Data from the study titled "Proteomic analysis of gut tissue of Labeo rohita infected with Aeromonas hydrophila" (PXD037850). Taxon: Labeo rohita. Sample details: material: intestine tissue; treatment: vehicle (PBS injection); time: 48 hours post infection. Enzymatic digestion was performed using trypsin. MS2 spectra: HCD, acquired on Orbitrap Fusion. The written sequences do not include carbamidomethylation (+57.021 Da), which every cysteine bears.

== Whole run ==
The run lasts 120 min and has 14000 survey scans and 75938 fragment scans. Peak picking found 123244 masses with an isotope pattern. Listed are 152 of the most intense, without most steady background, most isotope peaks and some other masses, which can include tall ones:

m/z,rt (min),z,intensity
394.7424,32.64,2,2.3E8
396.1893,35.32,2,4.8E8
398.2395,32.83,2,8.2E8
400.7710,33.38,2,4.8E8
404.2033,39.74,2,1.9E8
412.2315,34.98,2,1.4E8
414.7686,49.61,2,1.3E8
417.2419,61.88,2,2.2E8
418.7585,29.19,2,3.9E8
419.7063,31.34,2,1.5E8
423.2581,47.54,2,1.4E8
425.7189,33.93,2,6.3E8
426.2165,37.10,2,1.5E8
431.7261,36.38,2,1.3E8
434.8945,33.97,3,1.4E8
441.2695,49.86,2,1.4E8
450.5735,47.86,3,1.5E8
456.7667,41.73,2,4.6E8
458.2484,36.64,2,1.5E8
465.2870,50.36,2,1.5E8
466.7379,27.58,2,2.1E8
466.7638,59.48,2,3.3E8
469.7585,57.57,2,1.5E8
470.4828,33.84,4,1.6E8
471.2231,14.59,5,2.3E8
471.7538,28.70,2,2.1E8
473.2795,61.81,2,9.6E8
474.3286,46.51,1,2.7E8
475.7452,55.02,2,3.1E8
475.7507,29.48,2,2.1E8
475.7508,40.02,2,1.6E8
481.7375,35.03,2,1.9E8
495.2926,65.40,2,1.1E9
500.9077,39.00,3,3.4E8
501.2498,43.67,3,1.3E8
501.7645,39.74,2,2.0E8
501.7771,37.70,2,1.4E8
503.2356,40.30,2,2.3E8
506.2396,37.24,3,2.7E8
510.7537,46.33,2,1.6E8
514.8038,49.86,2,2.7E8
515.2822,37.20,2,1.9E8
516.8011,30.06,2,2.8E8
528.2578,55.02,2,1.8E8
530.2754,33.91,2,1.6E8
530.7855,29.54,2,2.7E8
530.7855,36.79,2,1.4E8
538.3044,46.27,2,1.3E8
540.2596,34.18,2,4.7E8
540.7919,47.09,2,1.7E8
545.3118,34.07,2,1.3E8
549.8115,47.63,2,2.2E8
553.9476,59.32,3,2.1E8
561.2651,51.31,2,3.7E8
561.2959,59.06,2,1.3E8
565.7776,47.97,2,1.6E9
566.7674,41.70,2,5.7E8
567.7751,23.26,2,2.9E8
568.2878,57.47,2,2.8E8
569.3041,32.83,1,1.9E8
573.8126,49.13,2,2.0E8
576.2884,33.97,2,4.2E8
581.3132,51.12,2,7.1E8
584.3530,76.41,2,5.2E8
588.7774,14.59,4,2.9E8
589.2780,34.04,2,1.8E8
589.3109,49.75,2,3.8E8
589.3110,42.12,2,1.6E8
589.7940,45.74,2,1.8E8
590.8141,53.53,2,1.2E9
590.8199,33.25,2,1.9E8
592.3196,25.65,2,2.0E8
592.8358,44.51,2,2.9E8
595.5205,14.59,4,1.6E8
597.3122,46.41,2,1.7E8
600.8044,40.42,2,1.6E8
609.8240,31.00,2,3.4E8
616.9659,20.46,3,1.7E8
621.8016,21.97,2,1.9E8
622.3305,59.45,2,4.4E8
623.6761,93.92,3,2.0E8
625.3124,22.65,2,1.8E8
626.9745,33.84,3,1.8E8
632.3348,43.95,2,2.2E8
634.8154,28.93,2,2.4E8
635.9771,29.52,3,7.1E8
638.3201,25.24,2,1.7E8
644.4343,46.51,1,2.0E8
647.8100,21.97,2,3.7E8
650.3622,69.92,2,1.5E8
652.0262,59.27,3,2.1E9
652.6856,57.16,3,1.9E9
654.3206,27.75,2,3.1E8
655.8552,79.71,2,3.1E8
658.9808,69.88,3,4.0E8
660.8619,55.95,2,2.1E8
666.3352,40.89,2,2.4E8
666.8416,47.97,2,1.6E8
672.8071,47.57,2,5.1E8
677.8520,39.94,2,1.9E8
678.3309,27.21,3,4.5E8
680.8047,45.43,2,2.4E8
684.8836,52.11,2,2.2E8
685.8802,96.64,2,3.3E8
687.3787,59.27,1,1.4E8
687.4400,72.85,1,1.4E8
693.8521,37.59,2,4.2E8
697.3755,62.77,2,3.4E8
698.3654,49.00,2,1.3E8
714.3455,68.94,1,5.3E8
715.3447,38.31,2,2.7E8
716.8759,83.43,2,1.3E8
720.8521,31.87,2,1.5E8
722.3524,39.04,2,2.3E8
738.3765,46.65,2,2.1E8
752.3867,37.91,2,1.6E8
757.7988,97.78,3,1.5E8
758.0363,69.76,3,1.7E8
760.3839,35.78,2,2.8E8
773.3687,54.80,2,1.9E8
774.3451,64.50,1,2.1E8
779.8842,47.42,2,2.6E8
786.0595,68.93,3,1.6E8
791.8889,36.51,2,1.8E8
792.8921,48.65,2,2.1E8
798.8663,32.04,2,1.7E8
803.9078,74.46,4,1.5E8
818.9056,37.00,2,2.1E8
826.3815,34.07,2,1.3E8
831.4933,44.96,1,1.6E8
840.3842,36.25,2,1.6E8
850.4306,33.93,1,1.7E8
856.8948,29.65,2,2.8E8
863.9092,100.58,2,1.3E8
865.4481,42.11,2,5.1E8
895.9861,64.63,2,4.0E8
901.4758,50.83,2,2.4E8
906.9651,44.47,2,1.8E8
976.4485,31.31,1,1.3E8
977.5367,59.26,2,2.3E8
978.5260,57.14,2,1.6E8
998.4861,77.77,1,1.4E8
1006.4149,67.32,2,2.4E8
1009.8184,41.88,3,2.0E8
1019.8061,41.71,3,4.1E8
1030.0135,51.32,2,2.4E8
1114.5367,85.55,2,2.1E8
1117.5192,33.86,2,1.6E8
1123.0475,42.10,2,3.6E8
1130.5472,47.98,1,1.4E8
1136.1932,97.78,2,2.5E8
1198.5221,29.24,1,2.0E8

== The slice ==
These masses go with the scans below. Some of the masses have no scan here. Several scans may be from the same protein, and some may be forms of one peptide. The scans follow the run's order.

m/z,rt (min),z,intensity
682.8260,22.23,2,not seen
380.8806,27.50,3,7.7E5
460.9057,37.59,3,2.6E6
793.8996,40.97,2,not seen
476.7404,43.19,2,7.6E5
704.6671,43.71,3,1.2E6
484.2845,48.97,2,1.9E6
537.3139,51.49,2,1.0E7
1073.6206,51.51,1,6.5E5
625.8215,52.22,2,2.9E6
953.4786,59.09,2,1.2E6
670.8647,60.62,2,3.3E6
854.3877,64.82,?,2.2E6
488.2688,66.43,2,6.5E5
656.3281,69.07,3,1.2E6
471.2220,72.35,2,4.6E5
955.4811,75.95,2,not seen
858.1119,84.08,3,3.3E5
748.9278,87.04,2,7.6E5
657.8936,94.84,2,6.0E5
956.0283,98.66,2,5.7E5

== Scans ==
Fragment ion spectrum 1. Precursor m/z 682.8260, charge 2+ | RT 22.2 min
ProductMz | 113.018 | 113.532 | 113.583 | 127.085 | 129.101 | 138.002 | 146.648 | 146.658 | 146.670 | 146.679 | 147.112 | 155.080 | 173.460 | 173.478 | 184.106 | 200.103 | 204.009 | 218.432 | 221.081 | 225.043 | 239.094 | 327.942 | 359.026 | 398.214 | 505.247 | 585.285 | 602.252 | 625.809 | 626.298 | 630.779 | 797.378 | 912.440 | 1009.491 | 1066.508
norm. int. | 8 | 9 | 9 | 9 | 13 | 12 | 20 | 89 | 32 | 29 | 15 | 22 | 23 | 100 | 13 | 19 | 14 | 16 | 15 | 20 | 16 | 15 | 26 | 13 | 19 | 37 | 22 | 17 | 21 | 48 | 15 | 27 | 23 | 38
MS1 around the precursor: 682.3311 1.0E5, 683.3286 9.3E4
Annotated peaks: no assignments
Leading candidate: unknown

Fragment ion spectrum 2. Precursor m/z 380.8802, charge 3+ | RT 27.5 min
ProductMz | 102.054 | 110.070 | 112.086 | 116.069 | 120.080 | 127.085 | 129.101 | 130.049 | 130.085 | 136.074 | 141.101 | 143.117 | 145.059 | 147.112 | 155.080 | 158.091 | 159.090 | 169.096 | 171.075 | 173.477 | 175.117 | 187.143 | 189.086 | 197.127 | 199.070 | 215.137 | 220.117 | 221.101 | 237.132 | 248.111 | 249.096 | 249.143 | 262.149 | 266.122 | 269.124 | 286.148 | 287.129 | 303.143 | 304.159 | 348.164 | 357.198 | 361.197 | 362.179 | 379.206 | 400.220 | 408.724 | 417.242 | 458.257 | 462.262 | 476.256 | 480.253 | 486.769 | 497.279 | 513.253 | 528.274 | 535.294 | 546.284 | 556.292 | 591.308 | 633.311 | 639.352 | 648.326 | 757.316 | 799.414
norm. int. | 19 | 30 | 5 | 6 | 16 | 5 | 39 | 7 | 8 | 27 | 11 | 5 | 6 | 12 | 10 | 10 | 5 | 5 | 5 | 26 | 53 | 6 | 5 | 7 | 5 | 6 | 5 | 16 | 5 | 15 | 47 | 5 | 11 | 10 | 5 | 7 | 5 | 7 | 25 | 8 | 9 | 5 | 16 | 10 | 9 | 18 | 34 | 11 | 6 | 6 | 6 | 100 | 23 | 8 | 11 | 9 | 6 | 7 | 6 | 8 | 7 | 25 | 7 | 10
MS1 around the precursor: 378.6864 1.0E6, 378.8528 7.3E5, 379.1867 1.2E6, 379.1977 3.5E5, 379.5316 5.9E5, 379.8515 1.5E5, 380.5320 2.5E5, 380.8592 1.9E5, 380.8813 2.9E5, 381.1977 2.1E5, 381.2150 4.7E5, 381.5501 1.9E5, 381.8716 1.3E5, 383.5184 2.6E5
Annotated peaks: imm R-NH3 = 112.086 | imm Y = 136.074 | a2+ = 141.101 | y1-NH3+ = 158.091 | b2+ = 169.096 | y1+ = 175.117 | y5++ = 249.143 | y3-NH3+ = 286.148 | y10+++ = 357.198 | y7++ = 408.724 | y8++ = 458.257 | internal GVYR = 476.256 | y5-NH3+ = 480.253 | y9++ = 486.769 | y5+ = 497.279 | y10++ = 535.294 | y7-NH3+ = 799.414
Leading candidate: APGVYRPPGAR
Assignment confidence: 99%
Protein: CDV3-like protein (H4Q32_020330, A0ABQ8LEH6)
Further peaks fit a co-eluting peptide: QHLESELER/3 at m/z 380.86, with b2+ = 266.122 | y2+ = 304.159 | b3+ = 379.206 | y3+ = 417.242 | y4+ = 546.284 | y5+ = 633.311

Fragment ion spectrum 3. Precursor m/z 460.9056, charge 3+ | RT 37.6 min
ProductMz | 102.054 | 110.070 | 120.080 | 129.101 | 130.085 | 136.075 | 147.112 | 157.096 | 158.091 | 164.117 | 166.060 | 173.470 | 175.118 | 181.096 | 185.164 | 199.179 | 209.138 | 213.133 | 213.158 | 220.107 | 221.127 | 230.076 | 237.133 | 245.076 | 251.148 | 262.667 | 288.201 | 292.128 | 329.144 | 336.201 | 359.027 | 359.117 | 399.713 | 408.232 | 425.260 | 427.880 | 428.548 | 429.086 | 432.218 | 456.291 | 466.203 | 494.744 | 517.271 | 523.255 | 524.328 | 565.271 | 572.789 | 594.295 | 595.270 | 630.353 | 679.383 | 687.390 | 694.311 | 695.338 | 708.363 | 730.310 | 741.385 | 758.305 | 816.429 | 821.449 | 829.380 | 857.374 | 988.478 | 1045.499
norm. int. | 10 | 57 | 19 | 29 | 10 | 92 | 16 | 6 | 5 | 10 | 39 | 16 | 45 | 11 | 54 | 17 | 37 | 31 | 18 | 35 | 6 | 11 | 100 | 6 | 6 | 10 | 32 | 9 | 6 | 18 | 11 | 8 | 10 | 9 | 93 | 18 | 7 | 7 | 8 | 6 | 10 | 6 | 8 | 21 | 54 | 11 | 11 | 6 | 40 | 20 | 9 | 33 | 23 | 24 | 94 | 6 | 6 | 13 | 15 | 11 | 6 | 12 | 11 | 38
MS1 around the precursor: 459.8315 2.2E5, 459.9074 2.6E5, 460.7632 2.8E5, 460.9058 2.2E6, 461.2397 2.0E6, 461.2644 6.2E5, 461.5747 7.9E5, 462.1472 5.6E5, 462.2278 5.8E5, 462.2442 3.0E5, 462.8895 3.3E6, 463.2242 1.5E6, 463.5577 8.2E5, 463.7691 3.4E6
Annotated peaks: imm E = 102.054 | imm H = 110.070 | internal VG-CO = 129.101 | imm Y = 136.075 | internal VG = 157.096 | y1-NH3+ = 158.091 | y1+ = 175.118 | a2+ = 209.138 | y3++ = 213.133 | internal GGD = 230.076 | b2+ = 237.133 | internal DE = 245.076 | internal HL = 251.148 | y4++ = 262.667 | y2+ = 288.201 | internal VGGD = 329.144 | b3+ = 336.201 | internal GGDE = 359.117 | y6-H2O++ = 399.713 | y3-NH3+ = 408.232 | y3+ = 425.260 | y11+++ = 427.880 | y8++ = 494.744 | y9++ = 523.255 | y4+ = 524.328 | b6+ = 565.271 | y10++ = 572.789 | y5+ = 687.390 | b7+ = 694.311 | y6+ = 816.429 | a8+ = 829.380 | b8+ = 857.374 | y8+ = 988.478 | y9+ = 1045.499
Leading candidate: VHVGGDEYVHLR
Assignment confidence: 99%
Protein: Cystatin-B (ROHU_014770, A0A498NRV1)

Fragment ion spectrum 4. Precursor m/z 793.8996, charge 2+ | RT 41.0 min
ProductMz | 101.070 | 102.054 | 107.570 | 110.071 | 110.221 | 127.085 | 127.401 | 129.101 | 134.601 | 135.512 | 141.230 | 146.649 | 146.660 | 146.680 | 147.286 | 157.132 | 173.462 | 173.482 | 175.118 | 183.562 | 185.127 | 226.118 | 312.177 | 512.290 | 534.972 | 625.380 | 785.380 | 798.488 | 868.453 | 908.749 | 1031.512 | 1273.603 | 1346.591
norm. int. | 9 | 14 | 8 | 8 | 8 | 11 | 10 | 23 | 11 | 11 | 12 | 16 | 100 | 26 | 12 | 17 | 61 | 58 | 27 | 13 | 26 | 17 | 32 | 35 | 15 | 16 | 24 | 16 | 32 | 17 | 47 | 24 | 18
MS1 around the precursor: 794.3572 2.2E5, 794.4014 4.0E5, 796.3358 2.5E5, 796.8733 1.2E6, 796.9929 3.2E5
Annotated peaks: imm Q = 101.070 | imm E = 102.054 | imm H = 110.071 | a2+ = 157.132 | y1+ = 175.118 | b2+ = 185.127 | y2+ = 312.177 | y4+ = 512.290 | y5+ = 625.380 | precursor-NH3++ = 785.380 | y7+ = 868.453 | y8+ = 1031.512 | y11+ = 1273.603
Leading candidate: LAEGGQYENITVHR
Assignment confidence: 99%
Protein: X-ray repair cross-complementing 5 (ROHU_008203, A0A498MC33)

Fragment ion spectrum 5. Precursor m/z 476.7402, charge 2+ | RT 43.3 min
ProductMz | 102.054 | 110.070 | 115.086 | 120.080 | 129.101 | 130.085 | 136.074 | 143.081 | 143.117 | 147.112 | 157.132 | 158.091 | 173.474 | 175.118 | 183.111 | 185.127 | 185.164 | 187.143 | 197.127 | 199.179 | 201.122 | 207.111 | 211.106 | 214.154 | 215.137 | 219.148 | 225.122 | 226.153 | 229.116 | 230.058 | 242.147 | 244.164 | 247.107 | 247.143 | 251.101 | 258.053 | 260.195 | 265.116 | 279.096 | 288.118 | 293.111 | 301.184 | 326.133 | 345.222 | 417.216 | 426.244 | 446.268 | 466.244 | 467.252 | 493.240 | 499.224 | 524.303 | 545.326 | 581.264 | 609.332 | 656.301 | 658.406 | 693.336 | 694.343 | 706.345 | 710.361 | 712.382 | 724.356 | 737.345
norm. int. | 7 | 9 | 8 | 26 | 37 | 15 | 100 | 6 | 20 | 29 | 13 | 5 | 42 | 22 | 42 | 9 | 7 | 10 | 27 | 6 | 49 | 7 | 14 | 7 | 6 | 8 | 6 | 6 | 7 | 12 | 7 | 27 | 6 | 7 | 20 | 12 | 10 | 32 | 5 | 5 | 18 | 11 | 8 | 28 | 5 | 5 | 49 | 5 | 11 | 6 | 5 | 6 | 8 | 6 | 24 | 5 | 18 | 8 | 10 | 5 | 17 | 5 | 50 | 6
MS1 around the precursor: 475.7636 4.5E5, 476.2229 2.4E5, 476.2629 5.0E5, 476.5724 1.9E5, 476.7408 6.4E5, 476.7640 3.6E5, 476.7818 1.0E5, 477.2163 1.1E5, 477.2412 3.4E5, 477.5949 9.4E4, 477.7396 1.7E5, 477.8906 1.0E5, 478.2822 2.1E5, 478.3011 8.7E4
Annotated peaks: a1+ = 102.054 | imm Y = 136.074 | y1-NH3+ = 158.091 | y1+ = 175.118 | a2+ = 201.122 | b2-H2O+ = 211.106 | b2+ = 229.116 | b3-H2O+ = 326.133 | y3+ = 345.222 | y4+ = 446.268 | y5+ = 609.332 | y6-H2O+ = 706.345 | y6+ = 724.356
Leading candidate: EVDYTGLR
Assignment confidence: 99%
Protein: CDV3-like protein (H4Q32_020330, A0ABQ8LEH6)

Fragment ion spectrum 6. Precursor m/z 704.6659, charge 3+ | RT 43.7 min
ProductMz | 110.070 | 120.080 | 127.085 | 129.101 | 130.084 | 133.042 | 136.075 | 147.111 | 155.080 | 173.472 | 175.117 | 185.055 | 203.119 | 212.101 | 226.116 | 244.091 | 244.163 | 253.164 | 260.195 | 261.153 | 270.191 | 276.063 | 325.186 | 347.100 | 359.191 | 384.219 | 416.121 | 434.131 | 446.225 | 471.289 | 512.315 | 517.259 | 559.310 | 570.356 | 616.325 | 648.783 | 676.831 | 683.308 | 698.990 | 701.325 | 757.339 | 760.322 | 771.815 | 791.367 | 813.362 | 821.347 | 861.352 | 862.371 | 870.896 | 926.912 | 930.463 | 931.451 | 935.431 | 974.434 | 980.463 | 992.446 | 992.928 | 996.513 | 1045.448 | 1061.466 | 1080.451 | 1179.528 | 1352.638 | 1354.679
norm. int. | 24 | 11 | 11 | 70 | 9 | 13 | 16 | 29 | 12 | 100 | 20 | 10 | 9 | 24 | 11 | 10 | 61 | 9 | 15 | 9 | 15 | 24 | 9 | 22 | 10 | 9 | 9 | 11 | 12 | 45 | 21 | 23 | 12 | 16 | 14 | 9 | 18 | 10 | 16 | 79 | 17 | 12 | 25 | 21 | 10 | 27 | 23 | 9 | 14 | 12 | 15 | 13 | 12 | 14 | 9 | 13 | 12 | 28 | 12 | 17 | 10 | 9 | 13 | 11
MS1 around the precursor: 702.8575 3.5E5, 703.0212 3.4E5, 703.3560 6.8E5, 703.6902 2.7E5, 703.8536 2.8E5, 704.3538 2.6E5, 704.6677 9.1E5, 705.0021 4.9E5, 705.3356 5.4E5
Annotated peaks: imm H = 110.070 | y1-H2O+ = 129.101 | y1-NH3+ = 130.084 | imm C(cam) = 133.042 | y1+ = 147.111 | b2-NH3+ = 226.116 | y2+ = 260.195 | internal PNI = 325.186 | y4+ = 471.289 | y5+ = 570.356 | b11++ = 648.783 | y12++ = 676.831 | precursor-NH3+++ = 698.990 | b6+ = 760.322 | b13++ = 771.815 | b14++ = 821.347 | b15-NH3++ = 861.352 | y15-NH3++ = 862.371 | y15++ = 870.896 | y8+ = 930.463 | y16++ = 935.431 | b17-H2O++ = 974.434 | y17++ = 992.446 | b9+ = 1045.448 | y12+ = 1352.638
Leading candidate: KNEDICPSTHNMDVPNIK
Assignment confidence: 99%
Protein: Solute carrier family facilitated glucose transporter member 2 (ROHU_033197, A0A498LBV9)
Further peaks fit a co-eluting peptide: CDASLCPPMDNK/2 at m/z 704.29, with y2+ = 261.153 | b2+ = 276.063 | b3+ = 347.100 | b4+ = 434.131 | y6+ = 701.325 | y9+ = 1061.466

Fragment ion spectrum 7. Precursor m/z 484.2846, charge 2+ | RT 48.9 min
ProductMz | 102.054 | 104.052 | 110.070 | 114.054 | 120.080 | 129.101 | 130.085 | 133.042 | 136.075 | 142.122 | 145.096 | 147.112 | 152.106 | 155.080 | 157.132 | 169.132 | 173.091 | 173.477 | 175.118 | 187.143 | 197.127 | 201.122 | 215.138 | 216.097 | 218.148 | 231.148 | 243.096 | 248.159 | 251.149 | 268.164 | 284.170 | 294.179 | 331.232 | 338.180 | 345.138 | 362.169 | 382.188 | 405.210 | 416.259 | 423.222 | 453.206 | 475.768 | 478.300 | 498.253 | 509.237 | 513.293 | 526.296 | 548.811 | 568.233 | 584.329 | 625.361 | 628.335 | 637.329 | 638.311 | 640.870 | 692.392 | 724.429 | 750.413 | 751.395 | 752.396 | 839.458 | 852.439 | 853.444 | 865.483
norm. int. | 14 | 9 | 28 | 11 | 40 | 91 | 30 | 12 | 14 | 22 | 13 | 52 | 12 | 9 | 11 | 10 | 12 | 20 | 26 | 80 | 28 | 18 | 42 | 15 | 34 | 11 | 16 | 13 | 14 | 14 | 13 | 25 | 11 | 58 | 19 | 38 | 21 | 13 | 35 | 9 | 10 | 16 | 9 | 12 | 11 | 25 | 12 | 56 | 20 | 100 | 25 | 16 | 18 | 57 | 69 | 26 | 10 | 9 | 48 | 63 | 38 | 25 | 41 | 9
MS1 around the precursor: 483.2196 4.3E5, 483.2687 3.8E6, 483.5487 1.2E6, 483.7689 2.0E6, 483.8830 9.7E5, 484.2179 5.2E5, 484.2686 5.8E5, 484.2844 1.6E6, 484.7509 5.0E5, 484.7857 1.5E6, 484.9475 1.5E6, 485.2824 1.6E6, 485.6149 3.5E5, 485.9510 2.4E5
Annotated peaks: imm F = 120.080 | y1-H2O+ = 129.101 | y1-NH3+ = 130.085 | y1+ = 147.112 | y2-NH3+ = 201.122 | y2+ = 218.148 | y3+ = 331.232 | precursor-NH3++ = 475.768 | y4+ = 478.300 | b5+ = 637.329 | y6+ = 692.392 | b6+ = 750.413 | y7+ = 839.458
Leading candidate: KFDVFIAK
Assignment confidence: 99%
Protein: Cystatin-B (ROHU_014770, A0A498NRV1)
Further peaks fit a co-eluting peptide: LTISQEFK/2 at m/z 483.27, with b2+ = 215.138 | y2+ = 294.179 | y3+ = 423.222 | y5+ = 638.311 | y6+ = 751.395 | y7+ = 852.439

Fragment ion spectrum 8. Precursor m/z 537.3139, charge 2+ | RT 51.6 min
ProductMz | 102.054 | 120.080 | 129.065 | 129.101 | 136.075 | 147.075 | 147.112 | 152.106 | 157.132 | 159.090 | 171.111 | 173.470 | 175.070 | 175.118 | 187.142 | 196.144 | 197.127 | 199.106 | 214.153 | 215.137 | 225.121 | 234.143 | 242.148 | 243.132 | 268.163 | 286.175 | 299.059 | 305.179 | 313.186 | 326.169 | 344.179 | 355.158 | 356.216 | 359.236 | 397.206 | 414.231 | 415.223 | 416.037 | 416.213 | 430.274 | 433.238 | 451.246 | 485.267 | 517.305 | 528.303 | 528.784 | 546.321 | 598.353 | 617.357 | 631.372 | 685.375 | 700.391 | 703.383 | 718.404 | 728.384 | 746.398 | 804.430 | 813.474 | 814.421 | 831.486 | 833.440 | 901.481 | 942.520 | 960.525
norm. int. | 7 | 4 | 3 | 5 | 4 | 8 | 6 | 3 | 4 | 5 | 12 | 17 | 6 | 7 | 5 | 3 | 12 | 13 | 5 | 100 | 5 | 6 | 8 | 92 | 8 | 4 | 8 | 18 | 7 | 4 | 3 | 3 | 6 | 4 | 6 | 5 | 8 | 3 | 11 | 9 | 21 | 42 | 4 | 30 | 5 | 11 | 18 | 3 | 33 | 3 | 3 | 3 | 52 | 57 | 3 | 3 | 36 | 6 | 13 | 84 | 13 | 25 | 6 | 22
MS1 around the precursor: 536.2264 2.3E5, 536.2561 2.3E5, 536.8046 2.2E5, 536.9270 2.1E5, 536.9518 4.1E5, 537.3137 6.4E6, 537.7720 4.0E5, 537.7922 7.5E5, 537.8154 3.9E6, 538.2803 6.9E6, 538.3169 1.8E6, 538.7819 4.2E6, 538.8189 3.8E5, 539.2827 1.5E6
Annotated peaks: imm E = 102.054 | y1-H2O+ = 129.101 | y1+ = 147.112 | internal IQ-CO = 214.153 | a2+ = 215.137 | b2-H2O+ = 225.121 | y2+ = 234.143 | internal IQ = 242.148 | b2+ = 243.132 | internal LTA-H2O = 268.163 | internal LTA = 286.175 | y3+ = 305.179 | internal AIQ = 313.186 | internal ELT-H2O = 326.169 | internal ELT = 344.179 | b3+ = 356.216 | internal TAIQ = 414.231 | y4-H2O+ = 415.223 | y4-NH3+ = 416.213 | y4+ = 433.238 | b5+ = 528.303 | y5+ = 546.321 | y6+ = 617.357 | y7-H2O+ = 700.391 | y7+ = 718.404 | y8-H2O+ = 813.474 | y8+ = 831.486 | y9-H2O+ = 942.520 | y9+ = 960.525
Leading candidate: LELTAIQASK
Assignment confidence: 99%
Protein: Cystatin-B (ROHU_014770, A0A498NRV1)

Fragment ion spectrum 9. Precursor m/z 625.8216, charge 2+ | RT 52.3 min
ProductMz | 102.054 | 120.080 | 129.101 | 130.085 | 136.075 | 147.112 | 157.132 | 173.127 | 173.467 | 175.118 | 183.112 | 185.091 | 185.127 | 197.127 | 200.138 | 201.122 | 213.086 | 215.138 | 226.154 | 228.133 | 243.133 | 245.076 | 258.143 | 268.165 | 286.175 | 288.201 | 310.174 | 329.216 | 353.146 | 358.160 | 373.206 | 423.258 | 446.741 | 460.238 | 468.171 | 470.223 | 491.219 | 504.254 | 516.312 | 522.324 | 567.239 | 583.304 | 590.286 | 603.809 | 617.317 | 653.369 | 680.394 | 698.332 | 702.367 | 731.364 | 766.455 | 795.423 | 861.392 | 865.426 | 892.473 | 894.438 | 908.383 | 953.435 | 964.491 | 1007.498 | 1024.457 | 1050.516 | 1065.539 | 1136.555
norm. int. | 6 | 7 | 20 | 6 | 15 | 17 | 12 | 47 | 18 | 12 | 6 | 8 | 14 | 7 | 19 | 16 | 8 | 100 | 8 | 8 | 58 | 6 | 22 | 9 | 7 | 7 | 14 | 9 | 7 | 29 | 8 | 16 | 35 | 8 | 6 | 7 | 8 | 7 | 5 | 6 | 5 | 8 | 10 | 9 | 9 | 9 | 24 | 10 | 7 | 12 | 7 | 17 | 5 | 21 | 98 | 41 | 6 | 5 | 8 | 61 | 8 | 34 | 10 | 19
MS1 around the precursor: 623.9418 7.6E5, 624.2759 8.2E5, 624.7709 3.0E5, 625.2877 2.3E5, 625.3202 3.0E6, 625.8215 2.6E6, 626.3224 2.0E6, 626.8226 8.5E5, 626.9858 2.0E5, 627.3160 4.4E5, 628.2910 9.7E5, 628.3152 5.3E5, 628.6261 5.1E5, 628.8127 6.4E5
Annotated peaks: imm E = 102.054 | imm Y = 136.075 | a2+ = 173.127 | y1+ = 175.118 | b2-H2O+ = 183.112 | b2+ = 201.122 | b3+ = 258.143 | y5+ = 617.317 | y6+ = 731.364 | y9+ = 1050.516
Leading candidate: SLGVYNEELAR
Assignment confidence: 90%
Protein: Solute carrier family facilitated glucose transporter member 2 (ROHU_033197, A0A498LBV9)
Further peaks fit a co-eluting peptide: LEDPDGTVLYK/2 at m/z 625.32, with y1+ = 147.112 | b2+ = 243.133 | y2+ = 310.174 | b3+ = 358.160 | y3+ = 423.258 | y4+ = 522.324 | y6+ = 680.394 | y7+ = 795.423 | y8+ = 892.473 | y9+ = 1007.498

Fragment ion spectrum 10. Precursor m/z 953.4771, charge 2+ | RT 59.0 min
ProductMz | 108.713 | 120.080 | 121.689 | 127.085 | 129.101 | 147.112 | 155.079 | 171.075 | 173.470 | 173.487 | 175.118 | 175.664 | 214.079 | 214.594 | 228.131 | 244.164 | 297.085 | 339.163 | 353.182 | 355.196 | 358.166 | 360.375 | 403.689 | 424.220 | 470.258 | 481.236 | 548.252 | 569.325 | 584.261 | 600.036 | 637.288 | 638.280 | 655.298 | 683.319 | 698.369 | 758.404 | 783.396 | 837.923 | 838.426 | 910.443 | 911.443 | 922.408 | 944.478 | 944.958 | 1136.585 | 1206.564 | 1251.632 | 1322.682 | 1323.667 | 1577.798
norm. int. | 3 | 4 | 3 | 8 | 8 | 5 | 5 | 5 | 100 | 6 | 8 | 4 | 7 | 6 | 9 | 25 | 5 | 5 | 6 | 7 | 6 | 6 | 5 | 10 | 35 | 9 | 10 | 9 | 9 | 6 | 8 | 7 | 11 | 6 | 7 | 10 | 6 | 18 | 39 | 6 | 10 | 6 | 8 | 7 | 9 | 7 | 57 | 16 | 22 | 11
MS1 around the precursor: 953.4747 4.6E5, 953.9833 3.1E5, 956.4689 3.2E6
Annotated peaks: internal GP-CO = 127.085 | y1-H2O+ = 129.101 | y1+ = 147.112 | internal GP = 155.079 | b3-H2O+ = 214.079 | y2+ = 244.164 | internal SGPP = 339.163 | internal PPSA = 353.182 | y3-H2O+ = 355.196 | y4+ = 470.258 | y5+ = 569.325 | b7+ = 584.261 | b8-H2O+ = 637.288 | b8+ = 655.298 | internal PVEEVE = 683.319 | y6+ = 698.369 | y16++ = 837.923 | precursor-H2O++ = 944.478 | precursor-NH3++ = 944.958 | y10-H2O+ = 1136.585 | y11+ = 1251.632 | y12+ = 1322.682 | y15+ = 1577.798
Leading candidate: SSGPPSAAPVEEVEVPEPK
Assignment confidence: 99%
Protein: CDV3-like protein (H4Q32_020330, A0ABQ8LEH6)

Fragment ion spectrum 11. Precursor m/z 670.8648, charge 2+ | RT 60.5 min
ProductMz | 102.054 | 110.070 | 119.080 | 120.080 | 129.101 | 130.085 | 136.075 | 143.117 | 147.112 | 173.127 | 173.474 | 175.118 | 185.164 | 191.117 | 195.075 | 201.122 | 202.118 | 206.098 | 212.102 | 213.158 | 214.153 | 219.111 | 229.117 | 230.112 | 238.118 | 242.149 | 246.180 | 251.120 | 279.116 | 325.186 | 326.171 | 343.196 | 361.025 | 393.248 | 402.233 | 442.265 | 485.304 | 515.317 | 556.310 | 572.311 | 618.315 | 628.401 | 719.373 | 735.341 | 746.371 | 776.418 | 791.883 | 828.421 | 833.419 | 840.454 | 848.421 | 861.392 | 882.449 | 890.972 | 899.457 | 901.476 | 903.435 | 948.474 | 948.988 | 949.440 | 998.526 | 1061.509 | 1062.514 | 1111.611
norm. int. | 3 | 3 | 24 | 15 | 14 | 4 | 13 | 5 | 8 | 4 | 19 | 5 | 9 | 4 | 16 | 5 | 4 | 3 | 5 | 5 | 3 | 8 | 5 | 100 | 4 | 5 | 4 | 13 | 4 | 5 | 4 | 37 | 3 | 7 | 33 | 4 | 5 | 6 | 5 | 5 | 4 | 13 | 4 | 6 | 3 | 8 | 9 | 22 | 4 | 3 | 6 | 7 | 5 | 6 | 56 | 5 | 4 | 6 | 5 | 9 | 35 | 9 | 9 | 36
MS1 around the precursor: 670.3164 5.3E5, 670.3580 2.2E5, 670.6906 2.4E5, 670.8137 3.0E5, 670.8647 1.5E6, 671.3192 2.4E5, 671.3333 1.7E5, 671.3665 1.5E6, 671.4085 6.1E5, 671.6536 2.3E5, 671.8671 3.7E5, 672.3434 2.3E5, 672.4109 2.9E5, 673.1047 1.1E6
Annotated peaks: imm F = 120.080 | y1-H2O+ = 129.101 | y1-NH3+ = 130.085 | imm Y = 136.075 | y1+ = 147.112 | internal LV-CO = 185.164 | a2+ = 202.118 | b2-H2O+ = 212.102 | internal LV = 213.158 | internal QL-CO = 214.153 | b2+ = 230.112 | internal QL = 242.149 | y2+ = 246.180 | b3-H2O+ = 325.186 | b3-NH3+ = 326.171 | b3+ = 343.196 | y3+ = 393.248 | b4+ = 442.265 | y4+ = 556.310 | y7+ = 828.421 | y8+ = 899.457 | b9+ = 948.474 | y9+ = 998.526 | y10+ = 1111.611
Leading candidate: TQLVAGTNYFVK
Assignment confidence: 99%
Protein: Cystatin-B (ROHU_014770, A0A498NRV1)

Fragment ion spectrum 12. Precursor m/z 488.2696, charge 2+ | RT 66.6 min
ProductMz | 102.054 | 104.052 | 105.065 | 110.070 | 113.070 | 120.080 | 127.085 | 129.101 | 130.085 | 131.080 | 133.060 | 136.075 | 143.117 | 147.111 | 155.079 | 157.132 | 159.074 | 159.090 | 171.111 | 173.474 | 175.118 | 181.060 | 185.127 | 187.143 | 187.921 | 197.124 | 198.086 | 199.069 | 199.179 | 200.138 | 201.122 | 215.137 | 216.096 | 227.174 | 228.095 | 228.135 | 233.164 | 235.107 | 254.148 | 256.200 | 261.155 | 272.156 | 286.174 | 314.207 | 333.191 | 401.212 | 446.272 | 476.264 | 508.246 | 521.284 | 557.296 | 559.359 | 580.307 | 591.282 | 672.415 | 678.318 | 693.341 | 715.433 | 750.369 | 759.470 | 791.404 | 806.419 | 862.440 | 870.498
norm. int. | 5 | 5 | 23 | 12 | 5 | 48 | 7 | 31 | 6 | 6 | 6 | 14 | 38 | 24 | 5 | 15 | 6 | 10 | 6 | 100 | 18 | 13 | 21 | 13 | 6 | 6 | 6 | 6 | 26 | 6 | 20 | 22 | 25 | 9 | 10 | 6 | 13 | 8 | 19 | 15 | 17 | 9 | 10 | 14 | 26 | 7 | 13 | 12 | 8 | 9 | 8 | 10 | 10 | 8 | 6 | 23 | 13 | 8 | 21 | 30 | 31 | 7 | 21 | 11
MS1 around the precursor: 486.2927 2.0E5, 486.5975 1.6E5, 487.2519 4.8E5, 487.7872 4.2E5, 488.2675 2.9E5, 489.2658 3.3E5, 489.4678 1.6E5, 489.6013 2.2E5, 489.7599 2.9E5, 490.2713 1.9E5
Annotated peaks: imm M = 104.052 | a2+ = 157.132 | y1+ = 175.118 | b2+ = 185.127 | y4+ = 476.264 | y5+ = 591.282 | y6+ = 678.318 | y7+ = 791.404 | y8+ = 862.440
Leading candidate: IALSDMIGR
Assignment confidence: 95%
Protein: Low-specificity L-threonine aldolase 2 (H4Q32_016376, A0ABQ8M7V7)

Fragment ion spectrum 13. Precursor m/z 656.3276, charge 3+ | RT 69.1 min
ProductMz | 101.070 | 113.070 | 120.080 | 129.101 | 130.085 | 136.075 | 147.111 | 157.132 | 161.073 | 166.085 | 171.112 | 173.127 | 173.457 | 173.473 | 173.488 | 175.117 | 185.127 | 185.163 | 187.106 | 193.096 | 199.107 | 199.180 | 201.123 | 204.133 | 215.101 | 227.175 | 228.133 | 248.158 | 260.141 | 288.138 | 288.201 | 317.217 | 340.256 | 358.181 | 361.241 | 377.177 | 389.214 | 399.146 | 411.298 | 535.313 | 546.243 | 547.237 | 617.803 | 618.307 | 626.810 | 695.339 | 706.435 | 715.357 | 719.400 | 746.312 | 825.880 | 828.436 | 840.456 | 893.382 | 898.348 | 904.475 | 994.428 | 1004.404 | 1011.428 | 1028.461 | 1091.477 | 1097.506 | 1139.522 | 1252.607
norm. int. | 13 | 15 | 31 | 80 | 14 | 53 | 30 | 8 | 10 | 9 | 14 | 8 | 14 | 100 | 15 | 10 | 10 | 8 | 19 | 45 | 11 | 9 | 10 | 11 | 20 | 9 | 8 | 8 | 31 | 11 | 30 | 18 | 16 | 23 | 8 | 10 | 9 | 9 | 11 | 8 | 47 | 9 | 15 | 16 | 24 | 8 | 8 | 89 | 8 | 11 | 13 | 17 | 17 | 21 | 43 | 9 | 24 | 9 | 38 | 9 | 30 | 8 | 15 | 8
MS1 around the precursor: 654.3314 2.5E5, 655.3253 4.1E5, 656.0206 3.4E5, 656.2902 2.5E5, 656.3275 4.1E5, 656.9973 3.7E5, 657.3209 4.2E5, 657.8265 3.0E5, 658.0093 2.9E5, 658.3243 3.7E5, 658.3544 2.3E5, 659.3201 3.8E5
Annotated peaks: y1-H2O+ = 129.101 | y1-NH3+ = 130.085 | y1+ = 147.111 | y2-NH3+ = 187.106 | y2+ = 204.133 | y3+ = 317.217 | y7++ = 358.181 | internal PEGD = 399.146 | y10++ = 535.313 | b11-H2O++ = 617.803 | y6+ = 618.307 | b11++ = 626.810 | y7+ = 715.357 | b15++ = 825.880 | y8+ = 828.436 | y15-H2O++ = 840.456 | b8+ = 898.348 | b9+ = 1011.428 | b10+ = 1139.522 | b11+ = 1252.607
Leading candidate: DN(-17.03)GDLREDLKLPEGDLGK
Assignment confidence: 35%
Protein: Solute carrier family facilitated glucose transporter member 2 (ROHU_033197, A0A498LBV9), if the peptide is right

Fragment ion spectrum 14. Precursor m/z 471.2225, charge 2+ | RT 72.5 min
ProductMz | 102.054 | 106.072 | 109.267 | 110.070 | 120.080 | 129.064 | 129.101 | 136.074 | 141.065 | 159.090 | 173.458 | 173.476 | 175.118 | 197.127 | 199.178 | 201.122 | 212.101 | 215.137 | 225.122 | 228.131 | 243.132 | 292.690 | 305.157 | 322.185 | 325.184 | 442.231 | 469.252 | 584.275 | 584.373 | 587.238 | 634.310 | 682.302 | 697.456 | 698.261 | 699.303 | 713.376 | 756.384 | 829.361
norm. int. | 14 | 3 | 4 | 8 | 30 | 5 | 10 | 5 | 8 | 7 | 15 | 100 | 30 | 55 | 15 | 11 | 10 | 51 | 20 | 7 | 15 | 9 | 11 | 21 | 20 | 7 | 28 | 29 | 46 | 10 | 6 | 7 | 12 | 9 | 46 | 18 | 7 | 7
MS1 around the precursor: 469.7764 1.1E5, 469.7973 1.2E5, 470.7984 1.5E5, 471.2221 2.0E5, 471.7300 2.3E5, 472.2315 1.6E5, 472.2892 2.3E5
Annotated peaks: a1+ = 102.054 | imm F = 120.080 | y1+ = 175.118 | a2+ = 215.137 | b2-H2O+ = 225.122 | b2+ = 243.132 | y2-NH3+ = 305.157 | y2+ = 322.185 | y3+ = 469.252 | y4+ = 584.275 | y5+ = 699.303
Leading candidate: ELDDFFR
Assignment confidence: 99%
Protein: Secretagogin (ROHU_017869, A0A498N7U2)

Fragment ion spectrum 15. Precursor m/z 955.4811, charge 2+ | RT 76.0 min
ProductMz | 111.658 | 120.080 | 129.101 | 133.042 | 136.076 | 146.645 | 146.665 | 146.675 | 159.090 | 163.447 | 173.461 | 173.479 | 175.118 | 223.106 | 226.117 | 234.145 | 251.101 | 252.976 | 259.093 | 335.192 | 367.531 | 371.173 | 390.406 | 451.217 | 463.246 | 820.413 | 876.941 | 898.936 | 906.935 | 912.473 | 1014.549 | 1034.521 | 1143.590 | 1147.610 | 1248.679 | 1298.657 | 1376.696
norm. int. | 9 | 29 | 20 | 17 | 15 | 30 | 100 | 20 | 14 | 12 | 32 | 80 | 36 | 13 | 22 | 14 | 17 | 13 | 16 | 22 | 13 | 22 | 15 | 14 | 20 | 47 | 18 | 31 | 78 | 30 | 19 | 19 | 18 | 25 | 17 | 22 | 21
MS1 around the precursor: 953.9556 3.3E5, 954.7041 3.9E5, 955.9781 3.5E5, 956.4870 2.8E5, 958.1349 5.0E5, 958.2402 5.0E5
Annotated peaks: y1-H2O+ = 129.101 | imm C(cam) = 133.042 | imm Y = 136.076 | y2+ = 234.145 | y3+ = 335.192 | b3+ = 371.173 | y4+ = 463.246 | y16++ = 898.936 | y9+ = 1034.521 | y10+ = 1147.610 | y11+ = 1248.679 | y13+ = 1376.696
Leading candidate: LPCYGATLELTDIQTSK
Assignment confidence: 98%
Protein: a variant or close relative of Cystatin-B (ROHU_014770, A0A498NRV1)

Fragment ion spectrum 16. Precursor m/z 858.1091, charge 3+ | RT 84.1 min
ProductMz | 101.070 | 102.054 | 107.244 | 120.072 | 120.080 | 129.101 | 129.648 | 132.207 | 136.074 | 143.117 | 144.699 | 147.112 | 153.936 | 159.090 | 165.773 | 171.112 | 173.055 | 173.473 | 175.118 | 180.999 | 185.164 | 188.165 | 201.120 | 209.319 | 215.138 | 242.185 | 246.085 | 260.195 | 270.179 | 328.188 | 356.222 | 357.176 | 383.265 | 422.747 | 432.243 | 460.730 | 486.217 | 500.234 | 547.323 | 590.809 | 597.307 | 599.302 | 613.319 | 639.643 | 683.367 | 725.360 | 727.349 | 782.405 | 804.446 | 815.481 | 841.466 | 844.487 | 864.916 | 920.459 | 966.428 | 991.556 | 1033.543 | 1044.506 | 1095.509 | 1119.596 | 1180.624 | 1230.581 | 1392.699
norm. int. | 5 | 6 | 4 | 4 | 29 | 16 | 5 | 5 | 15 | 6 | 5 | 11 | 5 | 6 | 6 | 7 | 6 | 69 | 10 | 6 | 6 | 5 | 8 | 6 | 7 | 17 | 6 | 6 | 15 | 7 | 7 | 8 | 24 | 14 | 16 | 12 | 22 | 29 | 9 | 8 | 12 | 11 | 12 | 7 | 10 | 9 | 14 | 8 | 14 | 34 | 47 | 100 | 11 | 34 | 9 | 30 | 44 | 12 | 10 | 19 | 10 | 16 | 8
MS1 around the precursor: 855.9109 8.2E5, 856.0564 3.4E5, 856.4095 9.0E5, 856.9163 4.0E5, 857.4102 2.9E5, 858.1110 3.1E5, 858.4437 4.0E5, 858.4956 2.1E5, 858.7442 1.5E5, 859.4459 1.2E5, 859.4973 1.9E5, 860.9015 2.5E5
Annotated peaks: imm Q = 101.070 | imm E = 102.054 | imm F = 120.080 | y1+ = 175.118 | y8++ = 422.747 | b9++ = 460.730 | y5+ = 547.323 | b11++ = 590.809 | b6+ = 597.307 | b14++ = 727.349 | y8+ = 844.487 | b16++ = 864.916 | b9+ = 920.459 | y9+ = 991.556 | b10+ = 1033.543 | y10+ = 1119.596 | b11+ = 1180.624 | y13+ = 1392.699
Leading candidate: RGPTQGPPEIFSDAQFPSLLSTAR
Assignment confidence: 90%
Protein: CDV3-like protein (H4Q32_020330, A0ABQ8LEH6)

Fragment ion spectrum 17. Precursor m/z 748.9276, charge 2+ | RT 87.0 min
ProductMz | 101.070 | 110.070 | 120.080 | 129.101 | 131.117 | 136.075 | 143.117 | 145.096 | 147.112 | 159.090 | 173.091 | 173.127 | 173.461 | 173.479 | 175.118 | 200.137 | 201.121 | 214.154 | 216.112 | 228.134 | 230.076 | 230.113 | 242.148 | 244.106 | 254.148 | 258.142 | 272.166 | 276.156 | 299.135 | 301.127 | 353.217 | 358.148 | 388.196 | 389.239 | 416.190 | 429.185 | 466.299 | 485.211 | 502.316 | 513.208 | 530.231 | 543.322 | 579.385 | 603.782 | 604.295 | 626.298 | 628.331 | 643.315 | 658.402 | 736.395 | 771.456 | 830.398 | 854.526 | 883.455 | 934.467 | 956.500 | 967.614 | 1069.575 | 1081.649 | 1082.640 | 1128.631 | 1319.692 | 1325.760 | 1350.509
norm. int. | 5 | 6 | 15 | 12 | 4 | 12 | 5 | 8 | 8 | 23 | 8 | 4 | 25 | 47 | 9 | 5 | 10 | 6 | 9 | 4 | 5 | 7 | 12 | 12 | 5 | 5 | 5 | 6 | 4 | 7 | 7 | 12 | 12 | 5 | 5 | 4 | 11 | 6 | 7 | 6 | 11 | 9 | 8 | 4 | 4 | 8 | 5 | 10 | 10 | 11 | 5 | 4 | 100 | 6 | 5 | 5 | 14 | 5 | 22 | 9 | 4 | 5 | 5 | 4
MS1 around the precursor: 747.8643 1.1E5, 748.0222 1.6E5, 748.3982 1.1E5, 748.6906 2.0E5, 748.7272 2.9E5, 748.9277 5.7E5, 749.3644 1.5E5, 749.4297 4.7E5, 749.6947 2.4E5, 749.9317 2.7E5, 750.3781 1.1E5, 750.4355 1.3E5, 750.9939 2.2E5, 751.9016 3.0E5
Annotated peaks: y1-H2O+ = 129.101 | a2+ = 145.096 | y1+ = 147.112 | imm W = 159.090 | b2+ = 173.091 | internal NI-CO = 200.137 | internal GW-CO = 216.112 | internal NI = 228.134 | b3+ = 230.113 | internal GW = 244.106 | internal PVG = 254.148 | y2-H2O+ = 258.142 | y2+ = 276.156 | internal WN = 301.127 | internal PVGV = 353.217 | internal GWN = 358.148 | a4+ = 388.196 | y3+ = 389.239 | b4+ = 416.190 | internal AGWN = 429.185 | internal PVGVL = 466.299 | y4+ = 502.316 | b5-NH3+ = 513.208 | b5+ = 530.231 | internal PVGVLI = 579.385 | b6-NH3+ = 626.298 | b6+ = 643.315 | y6+ = 658.402 | y8+ = 854.526 | y9+ = 967.614 | y10+ = 1081.649
Leading candidate: TAGWNIPVGVLIEK
Assignment confidence: 99%
Protein: Serotransferrin (H4Q32_012136, A0ABQ8ML49)

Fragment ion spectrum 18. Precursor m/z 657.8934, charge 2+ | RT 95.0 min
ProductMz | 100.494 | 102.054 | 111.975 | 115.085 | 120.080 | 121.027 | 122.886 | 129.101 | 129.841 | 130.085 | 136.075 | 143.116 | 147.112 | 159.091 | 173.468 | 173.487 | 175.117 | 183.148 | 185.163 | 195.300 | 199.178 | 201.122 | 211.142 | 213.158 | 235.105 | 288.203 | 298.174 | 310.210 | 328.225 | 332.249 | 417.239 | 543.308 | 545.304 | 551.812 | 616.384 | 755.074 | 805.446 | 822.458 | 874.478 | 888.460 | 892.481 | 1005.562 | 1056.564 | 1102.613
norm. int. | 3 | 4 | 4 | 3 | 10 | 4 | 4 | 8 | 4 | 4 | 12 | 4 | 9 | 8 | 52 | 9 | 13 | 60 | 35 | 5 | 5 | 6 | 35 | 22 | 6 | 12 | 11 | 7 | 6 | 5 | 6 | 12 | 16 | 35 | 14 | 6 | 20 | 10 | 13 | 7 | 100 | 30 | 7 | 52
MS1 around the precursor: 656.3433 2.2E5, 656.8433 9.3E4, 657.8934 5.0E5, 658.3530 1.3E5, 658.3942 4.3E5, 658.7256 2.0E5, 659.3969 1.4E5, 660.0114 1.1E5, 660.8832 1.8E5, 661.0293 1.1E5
Annotated peaks: imm E = 102.054 | imm F = 120.080 | y1+ = 175.117 | internal LP-CO = 183.148 | a2+ = 185.163 | internal LS = 201.122 | internal LP = 211.142 | b2+ = 213.158 | internal SF = 235.105 | y2+ = 288.203 | internal PLS = 298.174 | b3+ = 310.210 | y3+ = 417.239 | y4+ = 545.304 | y9++ = 551.812 | y6+ = 805.446 | y7-H2O+ = 874.478 | y7+ = 892.481 | y8+ = 1005.562 | y9+ = 1102.613
Leading candidate: VLPLSFLQELR
Assignment confidence: 99%
Protein: Low-specificity L-threonine aldolase 2 (H4Q32_016376, A0ABQ8M7V7)

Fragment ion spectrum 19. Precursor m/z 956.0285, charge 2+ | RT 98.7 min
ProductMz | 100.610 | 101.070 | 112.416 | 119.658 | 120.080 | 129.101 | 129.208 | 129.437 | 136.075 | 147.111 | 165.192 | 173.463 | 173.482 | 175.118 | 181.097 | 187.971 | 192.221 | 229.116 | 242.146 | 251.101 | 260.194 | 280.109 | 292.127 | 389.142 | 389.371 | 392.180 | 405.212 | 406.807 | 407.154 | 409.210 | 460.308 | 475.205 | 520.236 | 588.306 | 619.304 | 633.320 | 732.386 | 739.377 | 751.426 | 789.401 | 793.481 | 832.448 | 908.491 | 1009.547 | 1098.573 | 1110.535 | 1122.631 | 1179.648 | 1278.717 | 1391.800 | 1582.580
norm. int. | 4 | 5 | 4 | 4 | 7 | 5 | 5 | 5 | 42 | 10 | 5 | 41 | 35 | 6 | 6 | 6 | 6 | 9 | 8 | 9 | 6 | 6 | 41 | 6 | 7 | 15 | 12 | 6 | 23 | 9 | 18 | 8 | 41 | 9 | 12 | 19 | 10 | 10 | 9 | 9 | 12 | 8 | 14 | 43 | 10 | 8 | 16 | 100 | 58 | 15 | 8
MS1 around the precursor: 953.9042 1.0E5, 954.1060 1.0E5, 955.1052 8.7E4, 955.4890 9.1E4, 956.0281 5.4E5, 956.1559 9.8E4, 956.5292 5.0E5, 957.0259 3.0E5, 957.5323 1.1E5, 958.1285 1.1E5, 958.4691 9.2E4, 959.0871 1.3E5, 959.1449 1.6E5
Annotated peaks: imm Q = 101.070 | y1-H2O+ = 129.101 | imm Y = 136.075 | y1+ = 147.111 | b2+ = 229.116 | internal QL = 242.146 | y2+ = 260.194 | internal YQ = 292.127 | b3+ = 392.180 | internal YQL = 405.212 | internal DYQ = 407.154 | y4+ = 460.308 | b4+ = 520.236 | b5+ = 633.320 | b6+ = 732.386 | y14-H2O++ = 751.426 | b7+ = 789.401 | y7+ = 793.481 | y9+ = 1009.547 | y10+ = 1122.631 | y11+ = 1179.648 | y12+ = 1278.717 | y13+ = 1391.800
Leading candidate: LDYQLVGITDGYLSLLK
Assignment confidence: 99%
Protein: Solute carrier family facilitated glucose transporter member 2 (ROHU_033197, A0A498LBV9)

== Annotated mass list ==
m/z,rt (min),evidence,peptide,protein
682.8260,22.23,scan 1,no label,-
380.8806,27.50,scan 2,APGVYRPPGAR,CDV3-like protein (A0ABQ8LEH6)
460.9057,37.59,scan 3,VHVGGDEYVHLR,Cystatin-B (A0A498NRV1)
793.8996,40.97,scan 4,LAEGGQYENITVHR,X-ray repair cross-complementing 5 (A0A498MC33)
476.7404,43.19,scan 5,EVDYTGLR,CDV3-like protein (A0ABQ8LEH6)
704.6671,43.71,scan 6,KNEDICPSTHNMDVPNIK,Solute carrier family facilitated glucose transporter member 2 (A0A498LBV9)
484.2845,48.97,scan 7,KFDVFIAK,Cystatin-B (A0A498NRV1)
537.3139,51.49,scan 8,LELTAIQASK,Cystatin-B (A0A498NRV1)
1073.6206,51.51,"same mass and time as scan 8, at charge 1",LELTAIQASK,Cystatin-B (A0A498NRV1)
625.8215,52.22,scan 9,SLGVYNEELAR,Solute carrier family facilitated glucose transporter member 2 (A0A498LBV9)
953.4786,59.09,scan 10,SSGPPSAAPVEEVEVPEPK,CDV3-like protein (A0ABQ8LEH6)
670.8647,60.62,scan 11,TQLVAGTNYFVK,Cystatin-B (A0A498NRV1)
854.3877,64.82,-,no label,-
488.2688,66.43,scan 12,IALSDMIGR,Low-specificity L-threonine aldolase 2 (A0ABQ8M7V7)
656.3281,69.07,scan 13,DN(-17.03)GDLREDLKLPEGDLGK (only a guess),"Solute carrier family facilitated glucose transporter member 2 (A0A498LBV9), if the peptide is right"
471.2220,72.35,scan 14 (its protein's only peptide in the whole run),ELDDFFR,Secretagogin (A0A498N7U2) (rests on one peptide)
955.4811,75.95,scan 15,LPCYGATLELTDIQTSK,a variant or close relative of Cystatin-B (A0A498NRV1)
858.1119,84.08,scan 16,RGPTQGPPEIFSDAQFPSLLSTAR,CDV3-like protein (A0ABQ8LEH6)
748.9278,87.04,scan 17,TAGWNIPVGVLIEK,Serotransferrin (A0ABQ8ML49)
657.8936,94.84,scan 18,VLPLSFLQELR,Low-specificity L-threonine aldolase 2 (A0ABQ8M7V7)
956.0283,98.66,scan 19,LDYQLVGITDGYLSLLK,Solute carrier family facilitated glucose transporter member 2 (A0A498LBV9)

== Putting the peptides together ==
- Scans 2, 5, 10 and 16: 4 peptides of CDV3-like protein (H4Q32_020330, A0ABQ8LEH6). These scans cover residues 77-84, 125-154 and 160-183 of its 230 residues.
- Scans 3, 7, 8, 11 and 15: 5 peptides of Cystatin-B (ROHU_014770, A0A498NRV1) or of its close relatives.
- Scans 6, 9 and 19: 3 peptides of Solute carrier family facilitated glucose transporter member 2 (ROHU_033197, A0A498LBV9). These scans cover residues 22-32, 490-507 and 509-525 of its 576 residues. Scan 13 may belong here too.
- Scans 12 and 18: 2 peptides of Low-specificity L-threonine aldolase 2 (H4Q32_016376, A0ABQ8M7V7). These scans cover residues 194-204 and 291-299 of its 414 residues.